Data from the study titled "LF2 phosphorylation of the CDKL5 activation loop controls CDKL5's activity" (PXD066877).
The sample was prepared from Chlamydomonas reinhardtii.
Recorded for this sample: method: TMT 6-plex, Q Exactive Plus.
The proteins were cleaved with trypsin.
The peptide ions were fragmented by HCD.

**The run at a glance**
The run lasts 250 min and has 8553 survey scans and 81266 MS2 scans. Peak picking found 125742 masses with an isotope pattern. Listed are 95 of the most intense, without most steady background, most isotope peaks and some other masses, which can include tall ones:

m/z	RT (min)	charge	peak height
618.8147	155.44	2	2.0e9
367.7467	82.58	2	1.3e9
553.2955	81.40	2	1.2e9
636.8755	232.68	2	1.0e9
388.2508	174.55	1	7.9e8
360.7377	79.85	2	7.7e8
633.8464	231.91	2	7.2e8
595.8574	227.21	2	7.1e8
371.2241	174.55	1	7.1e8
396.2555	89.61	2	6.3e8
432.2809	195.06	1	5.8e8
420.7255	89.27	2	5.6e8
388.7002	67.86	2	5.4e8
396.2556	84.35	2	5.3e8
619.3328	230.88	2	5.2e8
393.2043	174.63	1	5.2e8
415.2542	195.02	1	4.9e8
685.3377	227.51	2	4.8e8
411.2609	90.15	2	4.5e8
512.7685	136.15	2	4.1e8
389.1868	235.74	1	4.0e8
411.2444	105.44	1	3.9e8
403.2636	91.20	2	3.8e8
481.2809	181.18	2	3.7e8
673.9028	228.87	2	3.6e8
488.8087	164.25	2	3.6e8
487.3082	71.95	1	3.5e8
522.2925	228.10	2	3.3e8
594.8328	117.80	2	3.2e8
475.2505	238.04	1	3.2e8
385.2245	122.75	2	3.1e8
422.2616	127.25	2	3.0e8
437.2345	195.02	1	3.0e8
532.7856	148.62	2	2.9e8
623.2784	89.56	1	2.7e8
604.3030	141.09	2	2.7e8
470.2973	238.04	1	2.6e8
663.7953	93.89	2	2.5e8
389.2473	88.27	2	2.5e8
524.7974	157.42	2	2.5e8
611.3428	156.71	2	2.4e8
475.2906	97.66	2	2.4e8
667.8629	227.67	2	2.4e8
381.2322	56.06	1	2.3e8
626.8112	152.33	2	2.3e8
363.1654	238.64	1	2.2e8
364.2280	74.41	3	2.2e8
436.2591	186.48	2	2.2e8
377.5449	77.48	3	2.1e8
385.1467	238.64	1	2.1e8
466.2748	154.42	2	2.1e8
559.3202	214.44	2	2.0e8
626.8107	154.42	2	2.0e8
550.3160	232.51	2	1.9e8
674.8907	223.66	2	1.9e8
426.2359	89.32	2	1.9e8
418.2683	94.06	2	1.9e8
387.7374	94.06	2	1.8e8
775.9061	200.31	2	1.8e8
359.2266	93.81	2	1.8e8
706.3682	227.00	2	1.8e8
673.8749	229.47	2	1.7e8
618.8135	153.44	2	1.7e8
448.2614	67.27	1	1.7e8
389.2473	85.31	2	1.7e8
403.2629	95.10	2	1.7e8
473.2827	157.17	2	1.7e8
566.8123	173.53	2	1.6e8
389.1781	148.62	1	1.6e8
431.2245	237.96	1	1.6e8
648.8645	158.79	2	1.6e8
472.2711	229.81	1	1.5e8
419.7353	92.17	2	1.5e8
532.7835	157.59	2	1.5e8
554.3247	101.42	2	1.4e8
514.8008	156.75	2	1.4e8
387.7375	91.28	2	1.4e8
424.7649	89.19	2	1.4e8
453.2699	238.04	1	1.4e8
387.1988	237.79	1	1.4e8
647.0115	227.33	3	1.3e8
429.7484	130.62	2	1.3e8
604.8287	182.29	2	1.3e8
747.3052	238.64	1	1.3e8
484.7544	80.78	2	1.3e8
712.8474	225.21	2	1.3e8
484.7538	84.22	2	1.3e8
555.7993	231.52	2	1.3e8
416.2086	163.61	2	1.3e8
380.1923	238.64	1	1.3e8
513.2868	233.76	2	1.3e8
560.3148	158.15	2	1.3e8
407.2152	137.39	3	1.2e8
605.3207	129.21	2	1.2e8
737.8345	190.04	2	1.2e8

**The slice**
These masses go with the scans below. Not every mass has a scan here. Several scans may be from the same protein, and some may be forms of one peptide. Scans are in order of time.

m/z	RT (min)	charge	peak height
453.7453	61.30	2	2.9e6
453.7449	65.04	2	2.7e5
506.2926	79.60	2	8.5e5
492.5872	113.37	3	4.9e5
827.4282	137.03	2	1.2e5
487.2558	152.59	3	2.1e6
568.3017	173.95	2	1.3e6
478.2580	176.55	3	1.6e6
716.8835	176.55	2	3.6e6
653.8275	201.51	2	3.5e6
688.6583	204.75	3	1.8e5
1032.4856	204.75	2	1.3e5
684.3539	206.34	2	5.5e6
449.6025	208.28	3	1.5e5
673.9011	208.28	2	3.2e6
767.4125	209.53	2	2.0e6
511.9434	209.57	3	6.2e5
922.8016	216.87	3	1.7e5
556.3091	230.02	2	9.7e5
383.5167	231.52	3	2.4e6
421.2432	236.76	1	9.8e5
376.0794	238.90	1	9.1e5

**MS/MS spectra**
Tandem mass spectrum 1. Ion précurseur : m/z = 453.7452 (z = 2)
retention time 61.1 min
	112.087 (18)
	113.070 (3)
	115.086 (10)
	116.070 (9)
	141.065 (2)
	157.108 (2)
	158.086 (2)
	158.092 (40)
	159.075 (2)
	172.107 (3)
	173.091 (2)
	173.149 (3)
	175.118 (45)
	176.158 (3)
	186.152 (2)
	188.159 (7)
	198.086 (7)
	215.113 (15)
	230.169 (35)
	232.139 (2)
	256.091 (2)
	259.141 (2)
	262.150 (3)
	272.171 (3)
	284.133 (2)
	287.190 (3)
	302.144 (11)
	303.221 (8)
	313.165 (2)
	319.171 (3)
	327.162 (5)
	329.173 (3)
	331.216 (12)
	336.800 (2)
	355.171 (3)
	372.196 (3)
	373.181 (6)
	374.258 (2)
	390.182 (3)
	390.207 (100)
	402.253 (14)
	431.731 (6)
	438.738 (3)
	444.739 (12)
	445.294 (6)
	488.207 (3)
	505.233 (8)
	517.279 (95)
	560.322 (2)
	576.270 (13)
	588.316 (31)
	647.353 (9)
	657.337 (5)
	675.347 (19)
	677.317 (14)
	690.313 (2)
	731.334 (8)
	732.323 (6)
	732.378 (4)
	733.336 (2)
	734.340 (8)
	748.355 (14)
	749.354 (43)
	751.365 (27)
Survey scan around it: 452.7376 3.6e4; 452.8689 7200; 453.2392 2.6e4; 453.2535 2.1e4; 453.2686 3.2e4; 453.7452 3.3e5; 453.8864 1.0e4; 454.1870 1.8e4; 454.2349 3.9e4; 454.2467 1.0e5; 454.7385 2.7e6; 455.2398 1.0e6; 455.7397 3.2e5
Assignments: imm R-NH3 = 112.087, int. AS-H2O = 141.065, y1-H2O = 157.108, y1-NH3 = 158.092, int. AS = 159.075, y1 = 175.118, y2-NH3 = 215.113, intact tag = 230.169, y2 = 232.139, y3-NH3 = 302.144, a1 = 303.221, y3 = 319.171, b1 = 331.216, y4-H2O = 372.196, y4-NH3 = 373.181, a2 = 374.258, y4 = 390.207, b2 = 402.253, p-H2O++ = 444.739, y5-NH3 = 488.207, y5 = 505.233, b3 = 517.279, a4 = 560.322, y6 = 576.270, b4 = 588.316, a5 = 647.353, b5-H2O = 657.337, b5 = 675.347
Potential peptides: {"[TMT6plex]-TADASGR": "99%"}

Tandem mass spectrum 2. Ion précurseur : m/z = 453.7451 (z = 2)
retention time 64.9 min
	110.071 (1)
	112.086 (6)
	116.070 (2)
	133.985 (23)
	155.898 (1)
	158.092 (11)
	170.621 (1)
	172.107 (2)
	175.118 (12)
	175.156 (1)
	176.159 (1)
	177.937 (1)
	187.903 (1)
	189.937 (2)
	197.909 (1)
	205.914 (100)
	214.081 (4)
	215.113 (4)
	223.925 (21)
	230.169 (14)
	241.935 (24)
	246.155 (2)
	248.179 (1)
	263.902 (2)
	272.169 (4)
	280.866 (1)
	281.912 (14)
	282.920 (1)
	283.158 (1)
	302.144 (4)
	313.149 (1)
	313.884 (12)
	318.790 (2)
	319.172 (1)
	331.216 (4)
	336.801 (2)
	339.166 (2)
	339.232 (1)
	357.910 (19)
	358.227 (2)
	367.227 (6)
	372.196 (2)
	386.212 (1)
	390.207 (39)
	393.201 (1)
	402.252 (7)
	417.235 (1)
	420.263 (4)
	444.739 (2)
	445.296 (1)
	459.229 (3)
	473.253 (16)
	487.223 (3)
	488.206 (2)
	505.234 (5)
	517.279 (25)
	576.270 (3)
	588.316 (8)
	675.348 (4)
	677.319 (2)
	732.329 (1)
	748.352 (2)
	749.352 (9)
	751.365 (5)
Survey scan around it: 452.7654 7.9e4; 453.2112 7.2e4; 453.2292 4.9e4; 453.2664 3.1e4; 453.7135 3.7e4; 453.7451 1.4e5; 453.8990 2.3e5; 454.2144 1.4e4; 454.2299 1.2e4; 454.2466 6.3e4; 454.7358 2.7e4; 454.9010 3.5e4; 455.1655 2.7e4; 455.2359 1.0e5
The same precursor as scan 1, but 4 min later. Shared peaks include scan 1's b3, b4, b5, y1, y3, y4, y5 and y6.
Assignments: imm R-NH3 = 112.086, y1-NH3 = 158.092, y1 = 175.118, y2-NH3 = 215.113, intact tag = 230.169, y3-NH3 = 302.144, y3 = 319.172, b1 = 331.216, y4-H2O = 372.196, y4 = 390.207, b2 = 402.252, p-H2O++ = 444.739, y5-H2O = 487.223, y5-NH3 = 488.206, y5 = 505.234, b3 = 517.279, y6 = 576.270, b4 = 588.316, b5 = 675.348
Potential peptides: {"[TMT6plex]-TADASGR": "99%"}

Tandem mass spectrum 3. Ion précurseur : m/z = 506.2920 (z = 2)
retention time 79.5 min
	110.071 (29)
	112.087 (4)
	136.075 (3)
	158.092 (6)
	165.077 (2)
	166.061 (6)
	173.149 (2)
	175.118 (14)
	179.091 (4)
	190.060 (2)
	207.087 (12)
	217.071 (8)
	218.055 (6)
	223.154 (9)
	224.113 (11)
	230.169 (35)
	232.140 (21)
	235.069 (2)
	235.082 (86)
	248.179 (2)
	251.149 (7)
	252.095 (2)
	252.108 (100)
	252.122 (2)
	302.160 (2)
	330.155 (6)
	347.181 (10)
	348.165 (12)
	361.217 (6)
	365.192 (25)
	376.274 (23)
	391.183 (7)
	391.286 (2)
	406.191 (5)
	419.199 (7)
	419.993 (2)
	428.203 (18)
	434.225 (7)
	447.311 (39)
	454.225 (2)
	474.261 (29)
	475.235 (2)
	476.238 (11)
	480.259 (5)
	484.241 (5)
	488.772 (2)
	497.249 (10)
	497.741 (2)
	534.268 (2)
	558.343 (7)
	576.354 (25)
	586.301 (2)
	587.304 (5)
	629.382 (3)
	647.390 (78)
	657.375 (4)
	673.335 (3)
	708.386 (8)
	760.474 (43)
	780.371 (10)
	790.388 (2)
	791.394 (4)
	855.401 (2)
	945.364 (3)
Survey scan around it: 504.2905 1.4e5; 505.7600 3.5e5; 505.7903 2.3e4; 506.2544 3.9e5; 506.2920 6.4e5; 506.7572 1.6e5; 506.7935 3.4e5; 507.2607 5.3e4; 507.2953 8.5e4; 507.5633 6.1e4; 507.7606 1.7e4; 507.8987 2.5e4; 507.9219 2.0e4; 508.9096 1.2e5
Assignments: imm H = 110.071, int. HL-CO = 223.154, a2 = 224.113, intact tag = 230.169, b2-NH3 = 235.082, int. HL = 251.149, b2 = 252.108, b3-H2O = 347.181, b3-NH3 = 348.165, b3 = 365.192, y1 = 376.274, b4-NH3 = 419.199, y2 = 447.311, y3-H2O = 558.343, y3 = 576.354, y4-H2O = 629.382, y4 = 647.390, y5 = 760.474
Potential peptides: {"NHLAEAK[TMT6plex]": "99%"}

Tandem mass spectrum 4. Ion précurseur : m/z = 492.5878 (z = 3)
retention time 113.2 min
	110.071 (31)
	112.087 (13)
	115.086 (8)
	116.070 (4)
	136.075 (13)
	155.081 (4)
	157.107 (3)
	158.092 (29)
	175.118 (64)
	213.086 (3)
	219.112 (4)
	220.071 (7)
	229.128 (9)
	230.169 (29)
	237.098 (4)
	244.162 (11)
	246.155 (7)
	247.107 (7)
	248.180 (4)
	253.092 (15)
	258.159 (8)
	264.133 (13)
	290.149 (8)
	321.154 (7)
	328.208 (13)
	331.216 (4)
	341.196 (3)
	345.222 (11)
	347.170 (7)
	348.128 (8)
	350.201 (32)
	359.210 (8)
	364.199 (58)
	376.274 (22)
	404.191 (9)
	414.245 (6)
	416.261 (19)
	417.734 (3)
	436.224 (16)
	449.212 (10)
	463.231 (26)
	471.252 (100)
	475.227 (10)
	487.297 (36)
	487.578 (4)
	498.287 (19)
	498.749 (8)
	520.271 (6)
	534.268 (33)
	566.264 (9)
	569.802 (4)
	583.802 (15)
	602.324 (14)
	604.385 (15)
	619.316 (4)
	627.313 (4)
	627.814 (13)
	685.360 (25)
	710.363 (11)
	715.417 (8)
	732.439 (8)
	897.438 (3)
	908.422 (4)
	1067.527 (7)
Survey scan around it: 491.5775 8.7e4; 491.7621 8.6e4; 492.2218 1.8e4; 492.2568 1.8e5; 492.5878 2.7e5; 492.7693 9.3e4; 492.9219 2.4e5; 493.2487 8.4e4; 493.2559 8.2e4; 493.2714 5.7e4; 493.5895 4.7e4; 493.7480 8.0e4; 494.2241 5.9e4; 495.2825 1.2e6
Assignments: imm R-NH3 = 112.087, y1-H2O = 157.107, y1-NH3 = 158.092, y1 = 175.118, y2-NH3 = 229.128, intact tag = 230.169, y2 = 246.155, b2++ = 258.159, a1 = 331.216, y3 = 345.222, b1 = 359.210, b4++ = 364.199, y4 = 416.261, p-CH4SO+++ = 471.252, y5 = 487.297, b2-NH3 = 498.287, b8++ = 566.264, y6 = 602.324, y7-CH4SO = 685.360, b4-NH3 = 710.363, y9-CH4SO = 897.438, b8-CH4SO = 1067.527
Potential peptides: {"[TMT6plex]-ERPDM[Oxidation]DAAVAR": "99%"}

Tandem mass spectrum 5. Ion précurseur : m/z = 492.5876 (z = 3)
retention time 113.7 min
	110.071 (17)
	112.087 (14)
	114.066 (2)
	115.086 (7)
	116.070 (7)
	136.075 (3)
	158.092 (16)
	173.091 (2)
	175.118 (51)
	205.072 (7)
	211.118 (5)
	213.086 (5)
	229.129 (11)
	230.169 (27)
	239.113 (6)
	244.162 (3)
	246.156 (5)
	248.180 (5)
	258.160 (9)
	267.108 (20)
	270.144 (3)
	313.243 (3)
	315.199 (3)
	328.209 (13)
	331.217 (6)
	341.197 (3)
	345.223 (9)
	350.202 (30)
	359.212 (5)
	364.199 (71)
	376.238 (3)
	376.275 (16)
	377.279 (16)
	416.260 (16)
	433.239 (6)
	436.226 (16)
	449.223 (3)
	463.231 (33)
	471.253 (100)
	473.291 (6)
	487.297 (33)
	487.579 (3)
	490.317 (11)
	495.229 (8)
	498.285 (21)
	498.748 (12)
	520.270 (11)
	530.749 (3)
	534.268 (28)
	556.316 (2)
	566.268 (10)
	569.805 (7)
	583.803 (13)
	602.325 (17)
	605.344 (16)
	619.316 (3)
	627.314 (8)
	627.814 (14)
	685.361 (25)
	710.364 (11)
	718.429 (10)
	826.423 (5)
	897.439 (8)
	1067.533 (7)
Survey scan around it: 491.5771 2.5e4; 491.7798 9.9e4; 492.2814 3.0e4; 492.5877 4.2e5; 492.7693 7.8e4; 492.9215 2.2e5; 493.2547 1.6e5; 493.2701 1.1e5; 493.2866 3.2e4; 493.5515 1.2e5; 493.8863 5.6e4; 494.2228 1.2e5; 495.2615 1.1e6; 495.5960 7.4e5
The same precursor as scan 4. The peaks in common include that scan's b4++, b8++, y1, y2, y3, y4, y5 and y6.
Assignments: imm R-NH3 = 112.087, y1-NH3 = 158.092, y1 = 175.118, y2-NH3 = 229.129, intact tag = 230.169, y2 = 246.156, b2++ = 258.160, a1 = 331.217, y3 = 345.223, b1 = 359.212, b4++ = 364.199, y4 = 416.260, p-CH4SO+++ = 471.253, y5 = 487.297, b6++ = 495.229, b2-NH3 = 498.285, b7++ = 530.749, b8++ = 566.268, y6 = 602.325, y7-CH4SO = 685.361, b4-NH3 = 710.364, y9-CH4SO = 897.439, b8-CH4SO = 1067.533
Potential peptides: {"[TMT6plex]-ERPDM[Oxidation]DAAVAR": "99%"}

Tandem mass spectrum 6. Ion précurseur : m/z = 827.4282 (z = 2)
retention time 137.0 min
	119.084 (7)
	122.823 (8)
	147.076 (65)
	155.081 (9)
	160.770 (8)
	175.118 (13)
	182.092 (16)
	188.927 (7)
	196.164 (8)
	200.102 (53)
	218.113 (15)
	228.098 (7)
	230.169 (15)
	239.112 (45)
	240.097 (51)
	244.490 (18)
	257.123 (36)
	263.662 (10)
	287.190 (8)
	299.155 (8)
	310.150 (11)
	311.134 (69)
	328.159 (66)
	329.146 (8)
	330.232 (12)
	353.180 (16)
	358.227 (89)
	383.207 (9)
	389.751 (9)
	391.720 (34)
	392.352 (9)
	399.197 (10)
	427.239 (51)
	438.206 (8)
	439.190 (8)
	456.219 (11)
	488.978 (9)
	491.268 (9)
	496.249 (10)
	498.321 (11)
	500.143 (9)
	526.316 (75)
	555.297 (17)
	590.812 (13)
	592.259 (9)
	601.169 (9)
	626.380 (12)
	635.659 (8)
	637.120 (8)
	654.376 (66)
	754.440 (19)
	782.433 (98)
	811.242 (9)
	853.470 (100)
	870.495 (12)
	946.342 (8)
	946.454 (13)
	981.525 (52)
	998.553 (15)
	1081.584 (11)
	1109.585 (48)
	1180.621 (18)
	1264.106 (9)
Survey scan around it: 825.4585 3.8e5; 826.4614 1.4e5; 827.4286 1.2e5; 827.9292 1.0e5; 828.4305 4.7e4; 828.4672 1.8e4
Assignments: y1 = 147.076, y2-H2O = 200.102, y2 = 218.113, intact tag = 230.169, int. QQ = 257.123, b1 = 287.190, y3-H2O = 328.159, y3-NH3 = 329.146, a2 = 330.232, b2 = 358.227, int. AQQA = 399.197, y4-H2O = 456.219, int. PAQQA = 496.249, a4 = 498.321, b4 = 526.316, a5 = 626.380, b5 = 654.376, a6 = 754.440, b6 = 782.433, b7 = 853.470, b8 = 981.525, a9 = 1081.584, b9 = 1109.585, b10 = 1180.621
Potential peptides: {"[TMT6plex]-GAPAQQAQQAQQAQ": "99%"}

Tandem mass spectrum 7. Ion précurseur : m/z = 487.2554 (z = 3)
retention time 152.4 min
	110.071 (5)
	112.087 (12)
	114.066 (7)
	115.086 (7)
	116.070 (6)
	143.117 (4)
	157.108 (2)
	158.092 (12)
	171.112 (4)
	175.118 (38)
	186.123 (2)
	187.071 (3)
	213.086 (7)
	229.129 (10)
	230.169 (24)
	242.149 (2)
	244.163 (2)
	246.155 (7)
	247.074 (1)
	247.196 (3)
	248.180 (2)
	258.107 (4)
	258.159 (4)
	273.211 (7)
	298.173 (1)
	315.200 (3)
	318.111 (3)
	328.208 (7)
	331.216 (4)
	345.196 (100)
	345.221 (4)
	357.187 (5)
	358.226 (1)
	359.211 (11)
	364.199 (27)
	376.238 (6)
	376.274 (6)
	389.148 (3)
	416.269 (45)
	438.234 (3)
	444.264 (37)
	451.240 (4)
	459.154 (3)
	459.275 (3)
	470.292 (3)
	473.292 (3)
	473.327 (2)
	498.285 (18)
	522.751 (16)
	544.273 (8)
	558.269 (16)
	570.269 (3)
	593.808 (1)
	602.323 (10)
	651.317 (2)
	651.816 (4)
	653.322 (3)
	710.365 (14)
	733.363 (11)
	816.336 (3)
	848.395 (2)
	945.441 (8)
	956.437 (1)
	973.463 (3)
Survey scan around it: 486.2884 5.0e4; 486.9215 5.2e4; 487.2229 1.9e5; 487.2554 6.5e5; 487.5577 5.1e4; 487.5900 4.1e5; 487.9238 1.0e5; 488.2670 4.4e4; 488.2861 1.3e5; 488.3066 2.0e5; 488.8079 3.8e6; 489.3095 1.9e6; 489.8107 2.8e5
Against scan 5, this peptide measures about 16.00 Da lighter. Shared peaks include scan 5's b1, b2++, b4++, y1, y2, y3 and y6. Shifted by that mass, divided by the ion's charge: scan 5's b7++ to 522.751, b8++ to 558.269.
Assignments: imm R-NH3 = 112.087, int. AV-CO = 143.117, y1-H2O = 157.108, y1-NH3 = 158.092, int. AV = 171.112, y1 = 175.118, int. DA = 187.071, int. PD = 213.086, y2-NH3 = 229.129, intact tag = 230.169, int. AAV = 242.149, y2 = 246.155, int. DM = 247.074, int. DAA = 258.107, b2++ = 258.159, b3-NH3++ = 298.173, int. MDA = 318.111, a1 = 331.216, y3 = 345.221, b1 = 359.211, b4++ = 364.199, int. MDAA = 389.148, int. PDMD = 459.154, b2-NH3 = 498.285, b7++ = 522.751, b8++ = 558.269, y6 = 602.323, b4-NH3 = 710.365, y7 = 733.363, y8 = 848.395, y9 = 945.441, b6-NH3 = 956.437, b6 = 973.463
Potential peptides: {"[TMT6plex]-ERPDMDAAVAR": "99%"}

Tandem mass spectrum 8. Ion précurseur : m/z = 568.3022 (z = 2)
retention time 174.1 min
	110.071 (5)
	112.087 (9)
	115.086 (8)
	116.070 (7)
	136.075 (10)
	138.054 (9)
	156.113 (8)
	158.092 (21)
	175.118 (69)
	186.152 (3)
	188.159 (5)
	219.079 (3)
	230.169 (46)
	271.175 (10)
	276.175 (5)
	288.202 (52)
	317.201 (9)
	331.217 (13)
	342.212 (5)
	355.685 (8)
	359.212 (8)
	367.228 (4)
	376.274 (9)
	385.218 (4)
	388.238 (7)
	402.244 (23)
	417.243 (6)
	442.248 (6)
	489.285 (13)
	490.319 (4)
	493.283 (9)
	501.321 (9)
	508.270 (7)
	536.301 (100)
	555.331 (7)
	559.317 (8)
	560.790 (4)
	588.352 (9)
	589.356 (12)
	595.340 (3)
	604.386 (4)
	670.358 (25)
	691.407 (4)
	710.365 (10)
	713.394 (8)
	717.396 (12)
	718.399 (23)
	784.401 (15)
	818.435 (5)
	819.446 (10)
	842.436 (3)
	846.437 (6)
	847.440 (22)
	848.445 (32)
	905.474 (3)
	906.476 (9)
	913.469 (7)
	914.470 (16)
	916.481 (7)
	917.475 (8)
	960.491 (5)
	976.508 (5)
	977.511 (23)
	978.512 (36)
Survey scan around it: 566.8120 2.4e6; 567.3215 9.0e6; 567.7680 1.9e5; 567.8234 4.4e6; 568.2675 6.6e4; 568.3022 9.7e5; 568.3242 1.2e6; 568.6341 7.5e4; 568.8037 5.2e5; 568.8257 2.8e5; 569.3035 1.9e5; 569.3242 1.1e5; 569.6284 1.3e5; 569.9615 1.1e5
Assignments: imm R-NH3 = 112.087, y1-NH3 = 158.092, y1 = 175.118, intact tag = 230.169, y2-NH3 = 271.175, y2 = 288.202, a1 = 331.217, b1 = 359.212, y3-NH3 = 385.218, y3 = 402.244, b2-CH4SO = 442.248, p-CH4SO++ = 536.301, b3-CH4SO = 555.331, b4-CH4SO = 670.358, y6-CH4SO = 713.394, b5-CH4SO = 784.401
Potential peptides: {"[TMT6plex]-EM[Oxidation]IDNLR": "50%"}
Likely also present: [TMT6plex]-SATVEELR (2+, m/z 567.32): b2 = 388.238, y3 = 417.243, b3 = 489.285, b4 = 588.352, b5 = 717.396, b6 = 846.437

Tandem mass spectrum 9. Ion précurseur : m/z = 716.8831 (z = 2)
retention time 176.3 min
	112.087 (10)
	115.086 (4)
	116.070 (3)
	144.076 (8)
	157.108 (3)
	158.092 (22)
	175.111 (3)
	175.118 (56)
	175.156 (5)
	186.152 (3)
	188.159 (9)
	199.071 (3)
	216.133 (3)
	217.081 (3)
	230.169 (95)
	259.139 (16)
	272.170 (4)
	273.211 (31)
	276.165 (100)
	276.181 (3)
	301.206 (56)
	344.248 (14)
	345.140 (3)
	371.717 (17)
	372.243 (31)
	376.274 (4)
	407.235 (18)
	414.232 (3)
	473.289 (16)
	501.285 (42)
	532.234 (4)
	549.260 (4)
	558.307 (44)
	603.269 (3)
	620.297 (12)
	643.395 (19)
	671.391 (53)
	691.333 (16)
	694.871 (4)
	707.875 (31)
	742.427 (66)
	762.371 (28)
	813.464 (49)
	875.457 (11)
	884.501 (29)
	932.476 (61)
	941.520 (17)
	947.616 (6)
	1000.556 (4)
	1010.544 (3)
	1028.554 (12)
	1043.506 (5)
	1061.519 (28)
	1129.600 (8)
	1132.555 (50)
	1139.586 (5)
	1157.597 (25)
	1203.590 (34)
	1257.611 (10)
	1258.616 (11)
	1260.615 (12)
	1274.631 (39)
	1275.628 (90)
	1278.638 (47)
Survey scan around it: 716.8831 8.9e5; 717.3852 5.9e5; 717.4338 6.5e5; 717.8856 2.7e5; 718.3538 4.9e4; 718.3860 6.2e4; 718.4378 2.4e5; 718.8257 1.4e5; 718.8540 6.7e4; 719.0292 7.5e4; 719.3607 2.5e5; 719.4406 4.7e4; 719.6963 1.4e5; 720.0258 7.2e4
Assignments: imm R-NH3 = 112.087, y1-H2O = 157.108, y1-NH3 = 158.092, y1 = 175.118, int. SE-H2O = 199.071, int. SE = 217.081, intact tag = 230.169, y2-NH3 = 259.139, a1 = 273.211, y2 = 276.165, b1 = 301.206, a2 = 344.248, int. AGSE = 345.140, b2 = 372.243, a3 = 473.289, b3 = 501.285, y5-NH3 = 532.234, y5 = 549.260, b4 = 558.307, y6-NH3 = 603.269, y6 = 620.297, a5 = 643.395, b5 = 671.391, y7 = 691.333, p-H2O++ = 707.875, b6 = 742.427, y8 = 762.371, b7 = 813.464, y9 = 875.457, b8 = 884.501, y10 = 932.476, b9 = 941.520, a10 = 1000.556, b10-H2O = 1010.544, b10 = 1028.554, y11-H2O = 1043.506, y11 = 1061.519, a11 = 1129.600, y12 = 1132.555, b11-H2O = 1139.586, b11 = 1157.597
Potential peptides: {"[TMT6plex]-AAEGLAAAGSETR": "99%"}

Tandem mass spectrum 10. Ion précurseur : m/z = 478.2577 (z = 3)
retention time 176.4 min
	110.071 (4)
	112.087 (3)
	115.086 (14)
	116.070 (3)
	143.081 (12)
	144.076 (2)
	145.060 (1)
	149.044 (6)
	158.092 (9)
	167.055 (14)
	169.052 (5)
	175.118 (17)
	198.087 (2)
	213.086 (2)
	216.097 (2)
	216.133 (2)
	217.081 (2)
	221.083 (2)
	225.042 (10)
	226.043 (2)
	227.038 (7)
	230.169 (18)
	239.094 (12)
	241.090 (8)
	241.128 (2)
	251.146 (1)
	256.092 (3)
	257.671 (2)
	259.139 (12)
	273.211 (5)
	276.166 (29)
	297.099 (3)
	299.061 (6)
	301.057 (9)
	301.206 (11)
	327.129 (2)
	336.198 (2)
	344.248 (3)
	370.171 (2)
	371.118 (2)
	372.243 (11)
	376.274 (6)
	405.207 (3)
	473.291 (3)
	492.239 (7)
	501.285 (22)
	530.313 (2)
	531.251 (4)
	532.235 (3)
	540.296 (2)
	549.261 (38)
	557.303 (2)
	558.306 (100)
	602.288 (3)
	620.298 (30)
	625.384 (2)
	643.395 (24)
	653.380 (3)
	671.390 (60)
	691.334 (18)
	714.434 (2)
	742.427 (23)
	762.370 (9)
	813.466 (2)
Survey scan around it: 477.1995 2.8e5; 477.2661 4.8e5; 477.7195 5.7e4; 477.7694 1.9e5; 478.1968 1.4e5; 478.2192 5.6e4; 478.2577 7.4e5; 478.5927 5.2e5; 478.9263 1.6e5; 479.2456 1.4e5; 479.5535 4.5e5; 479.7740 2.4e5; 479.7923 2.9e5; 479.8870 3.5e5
The same neutral mass as scan 9, at another charge and at about the same time. Recurring here: that scan's b6, b7, y1, y2, y5, y6, y7 and y8.
Assignments: imm R-NH3 = 112.087, int. AA-CO = 115.086, int. AA = 143.081, int. GS = 145.060, y1-NH3 = 158.092, y1 = 175.118, int. AGS-H2O = 198.087, int. AGS = 216.097, int. SE = 217.081, intact tag = 230.169, y2-NH3 = 259.139, a1 = 273.211, y2 = 276.166, b1 = 301.206, a2 = 344.248, b2 = 372.243, y3 = 405.207, a3 = 473.291, y4 = 492.239, b3 = 501.285, a4 = 530.313, y5-H2O = 531.251, y5-NH3 = 532.235, b4-H2O = 540.296, y5 = 549.261, b4 = 558.306, y6-H2O = 602.288, y6 = 620.298, a5 = 643.395, b5-H2O = 653.380, b5 = 671.390, y7 = 691.334, a6 = 714.434, b6 = 742.427, y8 = 762.370, b7 = 813.466
Potential peptides: {"[TMT6plex]-AAEGLAAAGSETR": "99%"}

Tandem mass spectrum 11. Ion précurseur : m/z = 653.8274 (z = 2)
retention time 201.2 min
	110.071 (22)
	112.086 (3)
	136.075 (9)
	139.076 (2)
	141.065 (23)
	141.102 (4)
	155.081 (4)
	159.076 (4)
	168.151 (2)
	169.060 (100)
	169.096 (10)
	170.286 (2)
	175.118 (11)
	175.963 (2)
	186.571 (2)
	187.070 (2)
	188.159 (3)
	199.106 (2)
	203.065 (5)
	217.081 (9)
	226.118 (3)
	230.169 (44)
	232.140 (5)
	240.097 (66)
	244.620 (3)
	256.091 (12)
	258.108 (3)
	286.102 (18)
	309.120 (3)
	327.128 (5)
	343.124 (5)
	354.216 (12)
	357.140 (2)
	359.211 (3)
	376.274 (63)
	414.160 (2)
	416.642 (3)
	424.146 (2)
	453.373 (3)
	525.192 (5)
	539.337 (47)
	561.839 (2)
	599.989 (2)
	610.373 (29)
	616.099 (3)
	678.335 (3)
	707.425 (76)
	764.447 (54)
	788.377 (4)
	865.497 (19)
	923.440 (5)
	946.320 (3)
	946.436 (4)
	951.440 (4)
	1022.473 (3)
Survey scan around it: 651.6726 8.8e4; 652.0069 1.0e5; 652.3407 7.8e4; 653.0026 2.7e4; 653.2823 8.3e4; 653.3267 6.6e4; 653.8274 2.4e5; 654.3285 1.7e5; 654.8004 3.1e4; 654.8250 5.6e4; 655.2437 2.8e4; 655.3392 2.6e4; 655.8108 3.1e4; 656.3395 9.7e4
Assignments: no ion series assigned
Potential peptides: no peptide assigned

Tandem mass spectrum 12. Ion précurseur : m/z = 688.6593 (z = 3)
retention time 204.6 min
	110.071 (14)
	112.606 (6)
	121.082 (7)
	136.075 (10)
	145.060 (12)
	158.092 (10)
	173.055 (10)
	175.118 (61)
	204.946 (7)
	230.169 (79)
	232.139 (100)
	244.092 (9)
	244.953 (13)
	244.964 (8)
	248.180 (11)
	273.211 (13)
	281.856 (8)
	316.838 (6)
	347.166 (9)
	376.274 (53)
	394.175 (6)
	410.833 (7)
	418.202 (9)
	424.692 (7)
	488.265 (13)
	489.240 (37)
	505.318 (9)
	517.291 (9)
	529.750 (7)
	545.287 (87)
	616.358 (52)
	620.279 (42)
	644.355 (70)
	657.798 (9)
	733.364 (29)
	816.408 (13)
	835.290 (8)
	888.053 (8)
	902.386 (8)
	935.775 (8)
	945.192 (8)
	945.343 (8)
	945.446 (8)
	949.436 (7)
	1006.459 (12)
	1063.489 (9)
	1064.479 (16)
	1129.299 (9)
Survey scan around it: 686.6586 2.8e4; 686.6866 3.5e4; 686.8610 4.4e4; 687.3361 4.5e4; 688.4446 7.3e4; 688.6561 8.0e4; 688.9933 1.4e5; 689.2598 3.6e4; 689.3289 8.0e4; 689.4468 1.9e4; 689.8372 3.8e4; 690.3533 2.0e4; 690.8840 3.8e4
Assignments: int. GS = 145.060, y1-NH3 = 158.092, int. N[Deamidated]G = 173.055, y1 = 175.118, intact tag = 230.169, y2 = 232.139, int. N[Deamidated]GA = 244.092, y3 = 347.166, y4 = 418.202, b4 = 488.265, y5 = 489.240, a5 = 517.291, b5 = 545.287, a6 = 616.358, y6 = 620.279, b6 = 644.355, y7 = 733.364, b8 = 816.408, y9 = 949.436, y10 = 1006.459, y11 = 1063.489
Potential peptides: {"[TMT6plex]-SGGGGVN[Deamidated]GANGGSELMAADGR": "85%", "[TMT6plex]-SGGGGVNGAN[Deamidated]GGSELMAADGR": "5%"}

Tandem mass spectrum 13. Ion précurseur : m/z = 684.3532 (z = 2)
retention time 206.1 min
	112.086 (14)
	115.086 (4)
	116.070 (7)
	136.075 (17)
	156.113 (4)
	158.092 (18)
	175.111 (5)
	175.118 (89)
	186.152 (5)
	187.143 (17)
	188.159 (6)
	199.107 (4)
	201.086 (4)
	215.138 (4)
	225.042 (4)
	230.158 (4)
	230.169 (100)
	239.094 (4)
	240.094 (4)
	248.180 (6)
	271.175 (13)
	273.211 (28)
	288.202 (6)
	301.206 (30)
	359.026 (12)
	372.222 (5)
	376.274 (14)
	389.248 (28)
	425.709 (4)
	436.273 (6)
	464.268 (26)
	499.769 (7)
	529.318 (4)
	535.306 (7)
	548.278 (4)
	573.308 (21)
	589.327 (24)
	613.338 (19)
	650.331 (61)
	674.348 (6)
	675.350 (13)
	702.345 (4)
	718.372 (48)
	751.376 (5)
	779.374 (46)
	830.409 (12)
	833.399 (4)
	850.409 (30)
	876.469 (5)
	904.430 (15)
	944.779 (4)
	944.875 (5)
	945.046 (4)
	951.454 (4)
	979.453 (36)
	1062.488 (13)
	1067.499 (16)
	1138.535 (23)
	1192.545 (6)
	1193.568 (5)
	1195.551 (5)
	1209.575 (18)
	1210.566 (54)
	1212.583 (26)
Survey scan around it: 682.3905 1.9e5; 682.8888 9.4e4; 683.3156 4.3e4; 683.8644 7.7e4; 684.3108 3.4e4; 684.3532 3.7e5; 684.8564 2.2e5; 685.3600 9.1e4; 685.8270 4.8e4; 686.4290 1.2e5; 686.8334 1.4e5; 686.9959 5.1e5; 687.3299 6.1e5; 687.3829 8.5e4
Assignments: imm R-NH3 = 112.086, imm Y = 136.075, y1-NH3 = 158.092, y1 = 175.118, int. TL-CO = 187.143, int. EA = 201.086, int. TL = 215.138, intact tag = 230.169, y2-NH3 = 271.175, a1 = 273.211, y2 = 288.202, b1 = 301.206, y3-NH3 = 372.222, y3 = 389.248, a2 = 436.273, b2 = 464.268, b3 = 535.306, y5 = 589.327, b4 = 650.331, p-H2O++ = 675.350, y6 = 718.372, a5 = 751.376, b5 = 779.374, y7 = 833.399, b6 = 850.409, y8 = 904.430, a7 = 951.454, b7 = 979.453, b8-H2O = 1062.488, y9 = 1067.499
Potential peptides: {"[TMT6plex]-AYADEAETLR": "99%"}

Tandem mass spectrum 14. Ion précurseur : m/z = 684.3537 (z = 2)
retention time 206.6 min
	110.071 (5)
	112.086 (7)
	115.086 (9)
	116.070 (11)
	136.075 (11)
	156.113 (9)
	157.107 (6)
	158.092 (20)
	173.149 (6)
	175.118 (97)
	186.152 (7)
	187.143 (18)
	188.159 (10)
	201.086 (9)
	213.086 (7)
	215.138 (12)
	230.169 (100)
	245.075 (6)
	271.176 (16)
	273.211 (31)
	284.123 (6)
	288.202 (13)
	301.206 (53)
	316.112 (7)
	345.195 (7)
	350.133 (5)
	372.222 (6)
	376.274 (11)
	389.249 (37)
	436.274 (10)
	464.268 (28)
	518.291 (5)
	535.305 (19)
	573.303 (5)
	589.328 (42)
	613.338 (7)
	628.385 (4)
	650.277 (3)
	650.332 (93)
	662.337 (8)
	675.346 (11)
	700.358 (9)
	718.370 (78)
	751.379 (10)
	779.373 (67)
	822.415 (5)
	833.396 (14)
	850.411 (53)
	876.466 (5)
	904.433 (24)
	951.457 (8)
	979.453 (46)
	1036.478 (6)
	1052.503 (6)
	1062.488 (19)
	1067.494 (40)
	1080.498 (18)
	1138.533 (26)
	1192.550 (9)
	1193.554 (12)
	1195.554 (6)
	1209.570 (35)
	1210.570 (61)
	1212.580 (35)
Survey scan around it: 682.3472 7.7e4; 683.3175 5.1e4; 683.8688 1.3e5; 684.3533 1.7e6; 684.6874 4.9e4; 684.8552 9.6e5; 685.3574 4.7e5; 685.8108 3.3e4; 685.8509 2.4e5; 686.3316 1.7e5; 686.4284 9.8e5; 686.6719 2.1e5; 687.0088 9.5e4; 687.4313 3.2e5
The same precursor as scan 13. Shared peaks include that scan's y1, y2, y3, y5, y6, y7, y8 and y9.
Assignments: imm R-NH3 = 112.086, imm Y = 136.075, y1-H2O = 157.107, y1-NH3 = 158.092, y1 = 175.118, int. TL-CO = 187.143, int. EA = 201.086, int. TL = 215.138, intact tag = 230.169, int. DE = 245.075, y2-NH3 = 271.176, a1 = 273.211, y2 = 288.202, b1 = 301.206, int. ADE = 316.112, int. YAD = 350.133, y3-NH3 = 372.222, y3 = 389.249, a2 = 436.274, b2 = 464.268, y4 = 518.291, b3 = 535.305, y5 = 589.328, b4 = 650.332, p-H2O++ = 675.346, y6-H2O = 700.358, y6 = 718.370, a5 = 751.379, b5 = 779.373, a6 = 822.415, y7 = 833.396, b6 = 850.411, y8 = 904.433, a7 = 951.457, b7 = 979.453, a8 = 1052.503, b8-H2O = 1062.488, y9 = 1067.494, b8 = 1080.498
Potential peptides: {"[TMT6plex]-AYADEAETLR": "99%"}

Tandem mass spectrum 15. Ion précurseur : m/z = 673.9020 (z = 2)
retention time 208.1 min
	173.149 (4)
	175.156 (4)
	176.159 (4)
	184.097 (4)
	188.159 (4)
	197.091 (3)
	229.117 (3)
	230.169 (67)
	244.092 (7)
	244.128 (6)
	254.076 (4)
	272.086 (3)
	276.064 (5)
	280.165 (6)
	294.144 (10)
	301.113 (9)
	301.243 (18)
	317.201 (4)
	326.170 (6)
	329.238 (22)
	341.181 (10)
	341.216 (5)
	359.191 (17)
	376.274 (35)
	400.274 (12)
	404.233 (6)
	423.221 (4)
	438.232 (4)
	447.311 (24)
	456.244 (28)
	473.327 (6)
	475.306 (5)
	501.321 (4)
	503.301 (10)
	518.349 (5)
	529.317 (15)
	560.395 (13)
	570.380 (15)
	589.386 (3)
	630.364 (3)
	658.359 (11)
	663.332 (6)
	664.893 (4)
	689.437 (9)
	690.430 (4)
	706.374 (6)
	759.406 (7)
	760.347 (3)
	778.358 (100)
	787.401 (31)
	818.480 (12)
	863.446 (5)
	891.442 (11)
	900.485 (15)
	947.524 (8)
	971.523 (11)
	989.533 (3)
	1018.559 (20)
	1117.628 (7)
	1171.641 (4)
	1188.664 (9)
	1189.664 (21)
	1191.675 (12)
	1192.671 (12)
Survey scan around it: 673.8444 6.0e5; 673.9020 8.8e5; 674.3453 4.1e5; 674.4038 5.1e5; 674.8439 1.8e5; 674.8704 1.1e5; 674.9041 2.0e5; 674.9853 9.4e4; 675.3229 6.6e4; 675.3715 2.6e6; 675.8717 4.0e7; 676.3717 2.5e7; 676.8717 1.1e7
Assignments: intact tag = 230.169, a1 = 301.243, b1 = 329.238, y1 = 376.274, b2 = 400.274, y2 = 447.311, a3 = 501.321, b3 = 529.317, y3 = 560.395, a4 = 630.364, b4 = 658.359, p-H2O++ = 664.893, y4 = 689.437, a5 = 759.406, b5 = 787.401, y5 = 818.480, b6 = 900.485, y6 = 947.524, b7 = 971.523, y7 = 1018.559
Potential peptides: {"[TMT6plex]-VAEEEIAK[TMT6plex]": "99%"}

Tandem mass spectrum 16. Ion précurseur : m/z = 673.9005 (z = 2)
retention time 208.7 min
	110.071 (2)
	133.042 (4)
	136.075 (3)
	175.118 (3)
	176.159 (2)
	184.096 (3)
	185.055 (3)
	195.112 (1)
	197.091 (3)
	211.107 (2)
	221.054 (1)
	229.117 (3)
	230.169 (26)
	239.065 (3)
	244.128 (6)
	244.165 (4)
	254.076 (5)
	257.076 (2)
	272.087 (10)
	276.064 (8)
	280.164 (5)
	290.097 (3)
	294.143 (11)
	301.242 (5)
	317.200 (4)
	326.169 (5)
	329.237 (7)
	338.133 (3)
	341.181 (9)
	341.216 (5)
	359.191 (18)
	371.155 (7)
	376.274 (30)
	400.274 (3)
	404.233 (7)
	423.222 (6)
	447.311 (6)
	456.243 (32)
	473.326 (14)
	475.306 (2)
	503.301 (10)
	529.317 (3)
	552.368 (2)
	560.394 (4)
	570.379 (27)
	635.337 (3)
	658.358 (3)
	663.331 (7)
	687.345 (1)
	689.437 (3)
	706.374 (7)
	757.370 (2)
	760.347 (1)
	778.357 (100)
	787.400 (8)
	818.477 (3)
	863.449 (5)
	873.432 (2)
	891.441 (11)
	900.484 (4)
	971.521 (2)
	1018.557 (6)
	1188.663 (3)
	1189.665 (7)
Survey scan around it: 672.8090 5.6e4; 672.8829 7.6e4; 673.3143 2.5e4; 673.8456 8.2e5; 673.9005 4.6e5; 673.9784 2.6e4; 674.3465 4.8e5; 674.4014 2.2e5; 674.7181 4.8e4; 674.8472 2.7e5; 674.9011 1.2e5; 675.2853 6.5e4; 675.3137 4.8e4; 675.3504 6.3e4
Same precursor as scan 15. Shared peaks include scan 15's b6, b7, y1, y2, y3, y4, y5 and y7.
Assignments: intact tag = 230.169, a1 = 301.242, b1 = 329.237, y1 = 376.274, b2 = 400.274, y2 = 447.311, b3 = 529.317, y3 = 560.394, b4 = 658.358, y4 = 689.437, b5 = 787.400, y5 = 818.477, b6 = 900.484, b7 = 971.521, y7 = 1018.557
Potential peptides: {"[TMT6plex]-VAEEEIAK[TMT6plex]": "99%"}

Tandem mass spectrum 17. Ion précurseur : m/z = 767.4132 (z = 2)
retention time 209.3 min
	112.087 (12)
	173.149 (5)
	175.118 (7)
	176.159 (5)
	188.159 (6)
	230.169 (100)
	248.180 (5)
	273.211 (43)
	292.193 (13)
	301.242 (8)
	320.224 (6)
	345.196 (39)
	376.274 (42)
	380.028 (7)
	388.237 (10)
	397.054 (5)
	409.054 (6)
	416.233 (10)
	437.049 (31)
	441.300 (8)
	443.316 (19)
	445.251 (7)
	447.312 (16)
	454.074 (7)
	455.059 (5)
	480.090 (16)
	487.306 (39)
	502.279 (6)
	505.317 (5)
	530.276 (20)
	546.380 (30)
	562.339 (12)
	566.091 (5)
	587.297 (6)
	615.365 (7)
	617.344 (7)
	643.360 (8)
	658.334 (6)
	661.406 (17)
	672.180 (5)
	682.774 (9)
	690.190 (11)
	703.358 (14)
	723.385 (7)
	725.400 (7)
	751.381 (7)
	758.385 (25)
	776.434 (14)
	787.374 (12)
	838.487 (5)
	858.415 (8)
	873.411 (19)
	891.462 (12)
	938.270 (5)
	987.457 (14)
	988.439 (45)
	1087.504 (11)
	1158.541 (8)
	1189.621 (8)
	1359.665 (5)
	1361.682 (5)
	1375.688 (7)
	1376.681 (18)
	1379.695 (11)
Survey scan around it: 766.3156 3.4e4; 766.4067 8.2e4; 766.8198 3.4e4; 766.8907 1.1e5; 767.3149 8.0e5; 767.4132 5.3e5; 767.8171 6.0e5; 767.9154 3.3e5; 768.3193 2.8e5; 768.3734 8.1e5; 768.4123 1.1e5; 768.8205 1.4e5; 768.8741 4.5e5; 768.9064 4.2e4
Assignments: intact tag = 230.169, b1 = 345.196, y1 = 376.274, a2 = 388.237, b2 = 416.233, y2 = 447.312, a3 = 502.279, b3 = 530.276, y3 = 546.380, a4 = 615.365, b4 = 643.360, y4 = 661.406, b5 = 758.385, y5 = 776.434, b6 = 873.411, y6 = 891.462, b7 = 988.439, b8 = 1087.504, b9 = 1158.541, y9 = 1189.621
Potential peptides: {"[TMT6plex]-DANLDDDVAK[TMT6plex]": "99%"}

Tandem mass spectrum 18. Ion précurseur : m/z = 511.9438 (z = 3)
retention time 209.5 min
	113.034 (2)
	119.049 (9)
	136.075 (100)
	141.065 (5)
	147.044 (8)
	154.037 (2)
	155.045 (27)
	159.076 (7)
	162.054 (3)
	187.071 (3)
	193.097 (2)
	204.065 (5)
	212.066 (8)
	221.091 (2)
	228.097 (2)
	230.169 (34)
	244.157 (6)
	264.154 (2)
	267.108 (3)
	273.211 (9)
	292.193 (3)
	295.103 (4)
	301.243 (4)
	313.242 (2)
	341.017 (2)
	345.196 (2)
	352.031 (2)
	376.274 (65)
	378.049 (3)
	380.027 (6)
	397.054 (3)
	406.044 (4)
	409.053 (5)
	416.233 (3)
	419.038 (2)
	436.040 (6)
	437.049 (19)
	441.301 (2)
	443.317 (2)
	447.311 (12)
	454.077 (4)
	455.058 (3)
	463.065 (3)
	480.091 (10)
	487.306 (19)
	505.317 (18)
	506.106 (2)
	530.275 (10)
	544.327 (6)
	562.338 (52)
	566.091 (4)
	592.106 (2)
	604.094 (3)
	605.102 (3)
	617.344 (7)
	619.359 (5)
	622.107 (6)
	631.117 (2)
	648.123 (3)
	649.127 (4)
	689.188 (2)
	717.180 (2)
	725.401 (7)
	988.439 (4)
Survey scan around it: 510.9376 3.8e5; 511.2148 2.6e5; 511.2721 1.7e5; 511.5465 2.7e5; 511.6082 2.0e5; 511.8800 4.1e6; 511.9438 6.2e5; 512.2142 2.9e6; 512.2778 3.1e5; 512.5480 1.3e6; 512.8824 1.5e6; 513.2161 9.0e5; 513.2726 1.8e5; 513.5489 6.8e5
Same neutral mass as scan 17, at another charge and at about the same time. Recurring here: scan 17's b1, b2, b3, b7, y1 and y2.
Assignments: intact tag = 230.169, b1 = 345.196, y1 = 376.274, b2 = 416.233, y2 = 447.311, b3 = 530.275, b7 = 988.439
Potential peptides: {"[TMT6plex]-DANLDDDVAK[TMT6plex]": "98%"}

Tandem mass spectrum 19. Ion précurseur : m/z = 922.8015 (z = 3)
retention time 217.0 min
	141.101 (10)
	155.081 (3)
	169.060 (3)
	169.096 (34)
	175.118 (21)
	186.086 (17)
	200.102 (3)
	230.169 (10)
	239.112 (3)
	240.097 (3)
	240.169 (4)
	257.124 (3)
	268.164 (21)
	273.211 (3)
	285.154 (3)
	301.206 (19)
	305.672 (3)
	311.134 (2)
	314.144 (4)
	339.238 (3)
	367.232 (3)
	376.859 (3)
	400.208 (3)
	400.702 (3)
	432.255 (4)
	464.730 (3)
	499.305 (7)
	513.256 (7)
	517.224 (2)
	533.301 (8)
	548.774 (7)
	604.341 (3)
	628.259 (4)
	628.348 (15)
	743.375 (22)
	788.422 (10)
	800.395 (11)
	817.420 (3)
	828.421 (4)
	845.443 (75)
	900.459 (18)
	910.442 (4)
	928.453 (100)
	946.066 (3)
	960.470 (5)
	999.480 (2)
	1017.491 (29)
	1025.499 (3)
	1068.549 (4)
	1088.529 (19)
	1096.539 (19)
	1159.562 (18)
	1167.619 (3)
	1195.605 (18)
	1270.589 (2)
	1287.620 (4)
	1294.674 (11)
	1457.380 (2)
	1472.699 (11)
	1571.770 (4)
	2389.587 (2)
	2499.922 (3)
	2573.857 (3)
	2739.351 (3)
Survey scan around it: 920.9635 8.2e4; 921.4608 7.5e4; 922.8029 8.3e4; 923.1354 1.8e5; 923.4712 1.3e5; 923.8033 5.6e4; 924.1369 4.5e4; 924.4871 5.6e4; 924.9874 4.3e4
Assignments: int. PA-CO = 141.101, int. GP = 155.081, int. PA = 169.096, y1 = 175.118, int. GQ = 186.086, int. QA = 200.102, intact tag = 230.169, int. QQ = 257.124, int. PAV = 268.164, a1 = 273.211, int. VGQ = 285.154, b1 = 301.206, int. GQQ = 314.144, int. PAVV = 367.232, y4 = 432.255, b3 = 499.305, y5 = 533.301, y6 = 604.341, int. PTEDGQ = 628.259, b4 = 628.348, b5 = 743.375, y8 = 788.422, b6 = 800.395, y9-NH3 = 828.421, y9 = 845.443, a7 = 900.459, b7-H2O = 910.442, b7 = 928.453, y10 = 960.470, y11-H2O = 999.480, y11 = 1017.491, b8 = 1025.499, a9 = 1068.549, y12 = 1088.529, b9 = 1096.539, y13 = 1159.562, a10 = 1167.619, b10 = 1195.605, y14-NH3 = 1270.589, y14 = 1287.620, b11 = 1294.674, y16 = 1472.699, y17 = 1571.770
Potential peptides: {"[TMT6plex]-APTEDGQPAVVGQQAAGDGPSATSAVR": "99%"}

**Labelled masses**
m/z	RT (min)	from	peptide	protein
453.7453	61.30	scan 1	[TMT6plex]-TADASGR	Central apparatus associated protein C1a-86 (Q45QX3)
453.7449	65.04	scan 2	[TMT6plex]-TADASGR	Central apparatus associated protein C1a-86 (Q45QX3)
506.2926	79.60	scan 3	NHLAEAK[TMT6plex]	Central apparatus associated protein C1a-86 (Q45QX3)
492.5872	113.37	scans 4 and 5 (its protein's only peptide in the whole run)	[TMT6plex]-ERPDM[Oxidation]DAAVAR	enoyl-[acyl-carrier-protein] reductase (A0A2K3E708) (rests on one peptide)
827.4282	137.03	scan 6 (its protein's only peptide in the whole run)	[TMT6plex]-GAPAQQAQQAQQAQ	Uncharacterized protein (A8I832) (rests on one peptide)
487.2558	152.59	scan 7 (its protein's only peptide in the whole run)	[TMT6plex]-ERPDMDAAVAR	enoyl-[acyl-carrier-protein] reductase (A0A2K3E708) (rests on one peptide)
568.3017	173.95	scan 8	[TMT6plex]-EM[Oxidation]IDNLR (uncertain)	Phosphodiesterase (A0A2K3E413), if the peptide is right
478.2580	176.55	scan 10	[TMT6plex]-AAEGLAAAGSETR	Phosphodiesterase (A0A2K3E413)
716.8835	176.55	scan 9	[TMT6plex]-AAEGLAAAGSETR	Phosphodiesterase (A0A2K3E413)
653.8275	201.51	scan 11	unknown	-
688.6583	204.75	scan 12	[TMT6plex]-SGGGGVN[Deamidated]GANGGSELMAADGR	Central apparatus associated protein C1a-86 (Q45QX3)
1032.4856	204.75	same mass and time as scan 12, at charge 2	[TMT6plex]-SGGGGVN[Deamidated]GANGGSELMAADGR	Central apparatus associated protein C1a-86 (Q45QX3)
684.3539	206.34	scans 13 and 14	[TMT6plex]-AYADEAETLR	UBX domain-containing protein (A0A2K3DQG3)
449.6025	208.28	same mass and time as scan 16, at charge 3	[TMT6plex]-VAEEEIAK[TMT6plex]	UBX domain-containing protein (A0A2K3DQG3)
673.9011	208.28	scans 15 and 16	[TMT6plex]-VAEEEIAK[TMT6plex]	UBX domain-containing protein (A0A2K3DQG3)
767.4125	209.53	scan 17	[TMT6plex]-DANLDDDVAK[TMT6plex]	Phosphodiesterase (A0A2K3E413)
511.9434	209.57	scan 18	[TMT6plex]-DANLDDDVAK[TMT6plex]	Phosphodiesterase (A0A2K3E413)
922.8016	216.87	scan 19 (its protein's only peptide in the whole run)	[TMT6plex]-APTEDGQPAVVGQQAAGDGPSATSAVR	Heterokaryon incompatibility domain-containing protein (A0A2K3DS63) (rests on one peptide)
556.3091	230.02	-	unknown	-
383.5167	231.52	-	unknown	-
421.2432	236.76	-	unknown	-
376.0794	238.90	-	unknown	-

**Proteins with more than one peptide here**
- Scans 1, 2, 3 and 12: 3 peptides of Central apparatus associated protein C1a-86 (CHLRE_02g112100v5, Q45QX3). These scans cover residues 566-586, 628-634 and 661-667 of its 835 residues.
- Scans 9, 10, 17 and 18: 2 peptides of Phosphodiesterase (CHLRE_02g143350v5, A0A2K3E413). These scans cover residues 474-483 and 1199-1211 of its 1235 residues. Scan 8 may belong here too.
- Scans 13, 14, 15 and 16: 2 peptides of UBX domain-containing protein (CHLRE_06g293900v5, A0A2K3DQG3). These scans cover residues 114-121 and 660-669 of its 684 residues.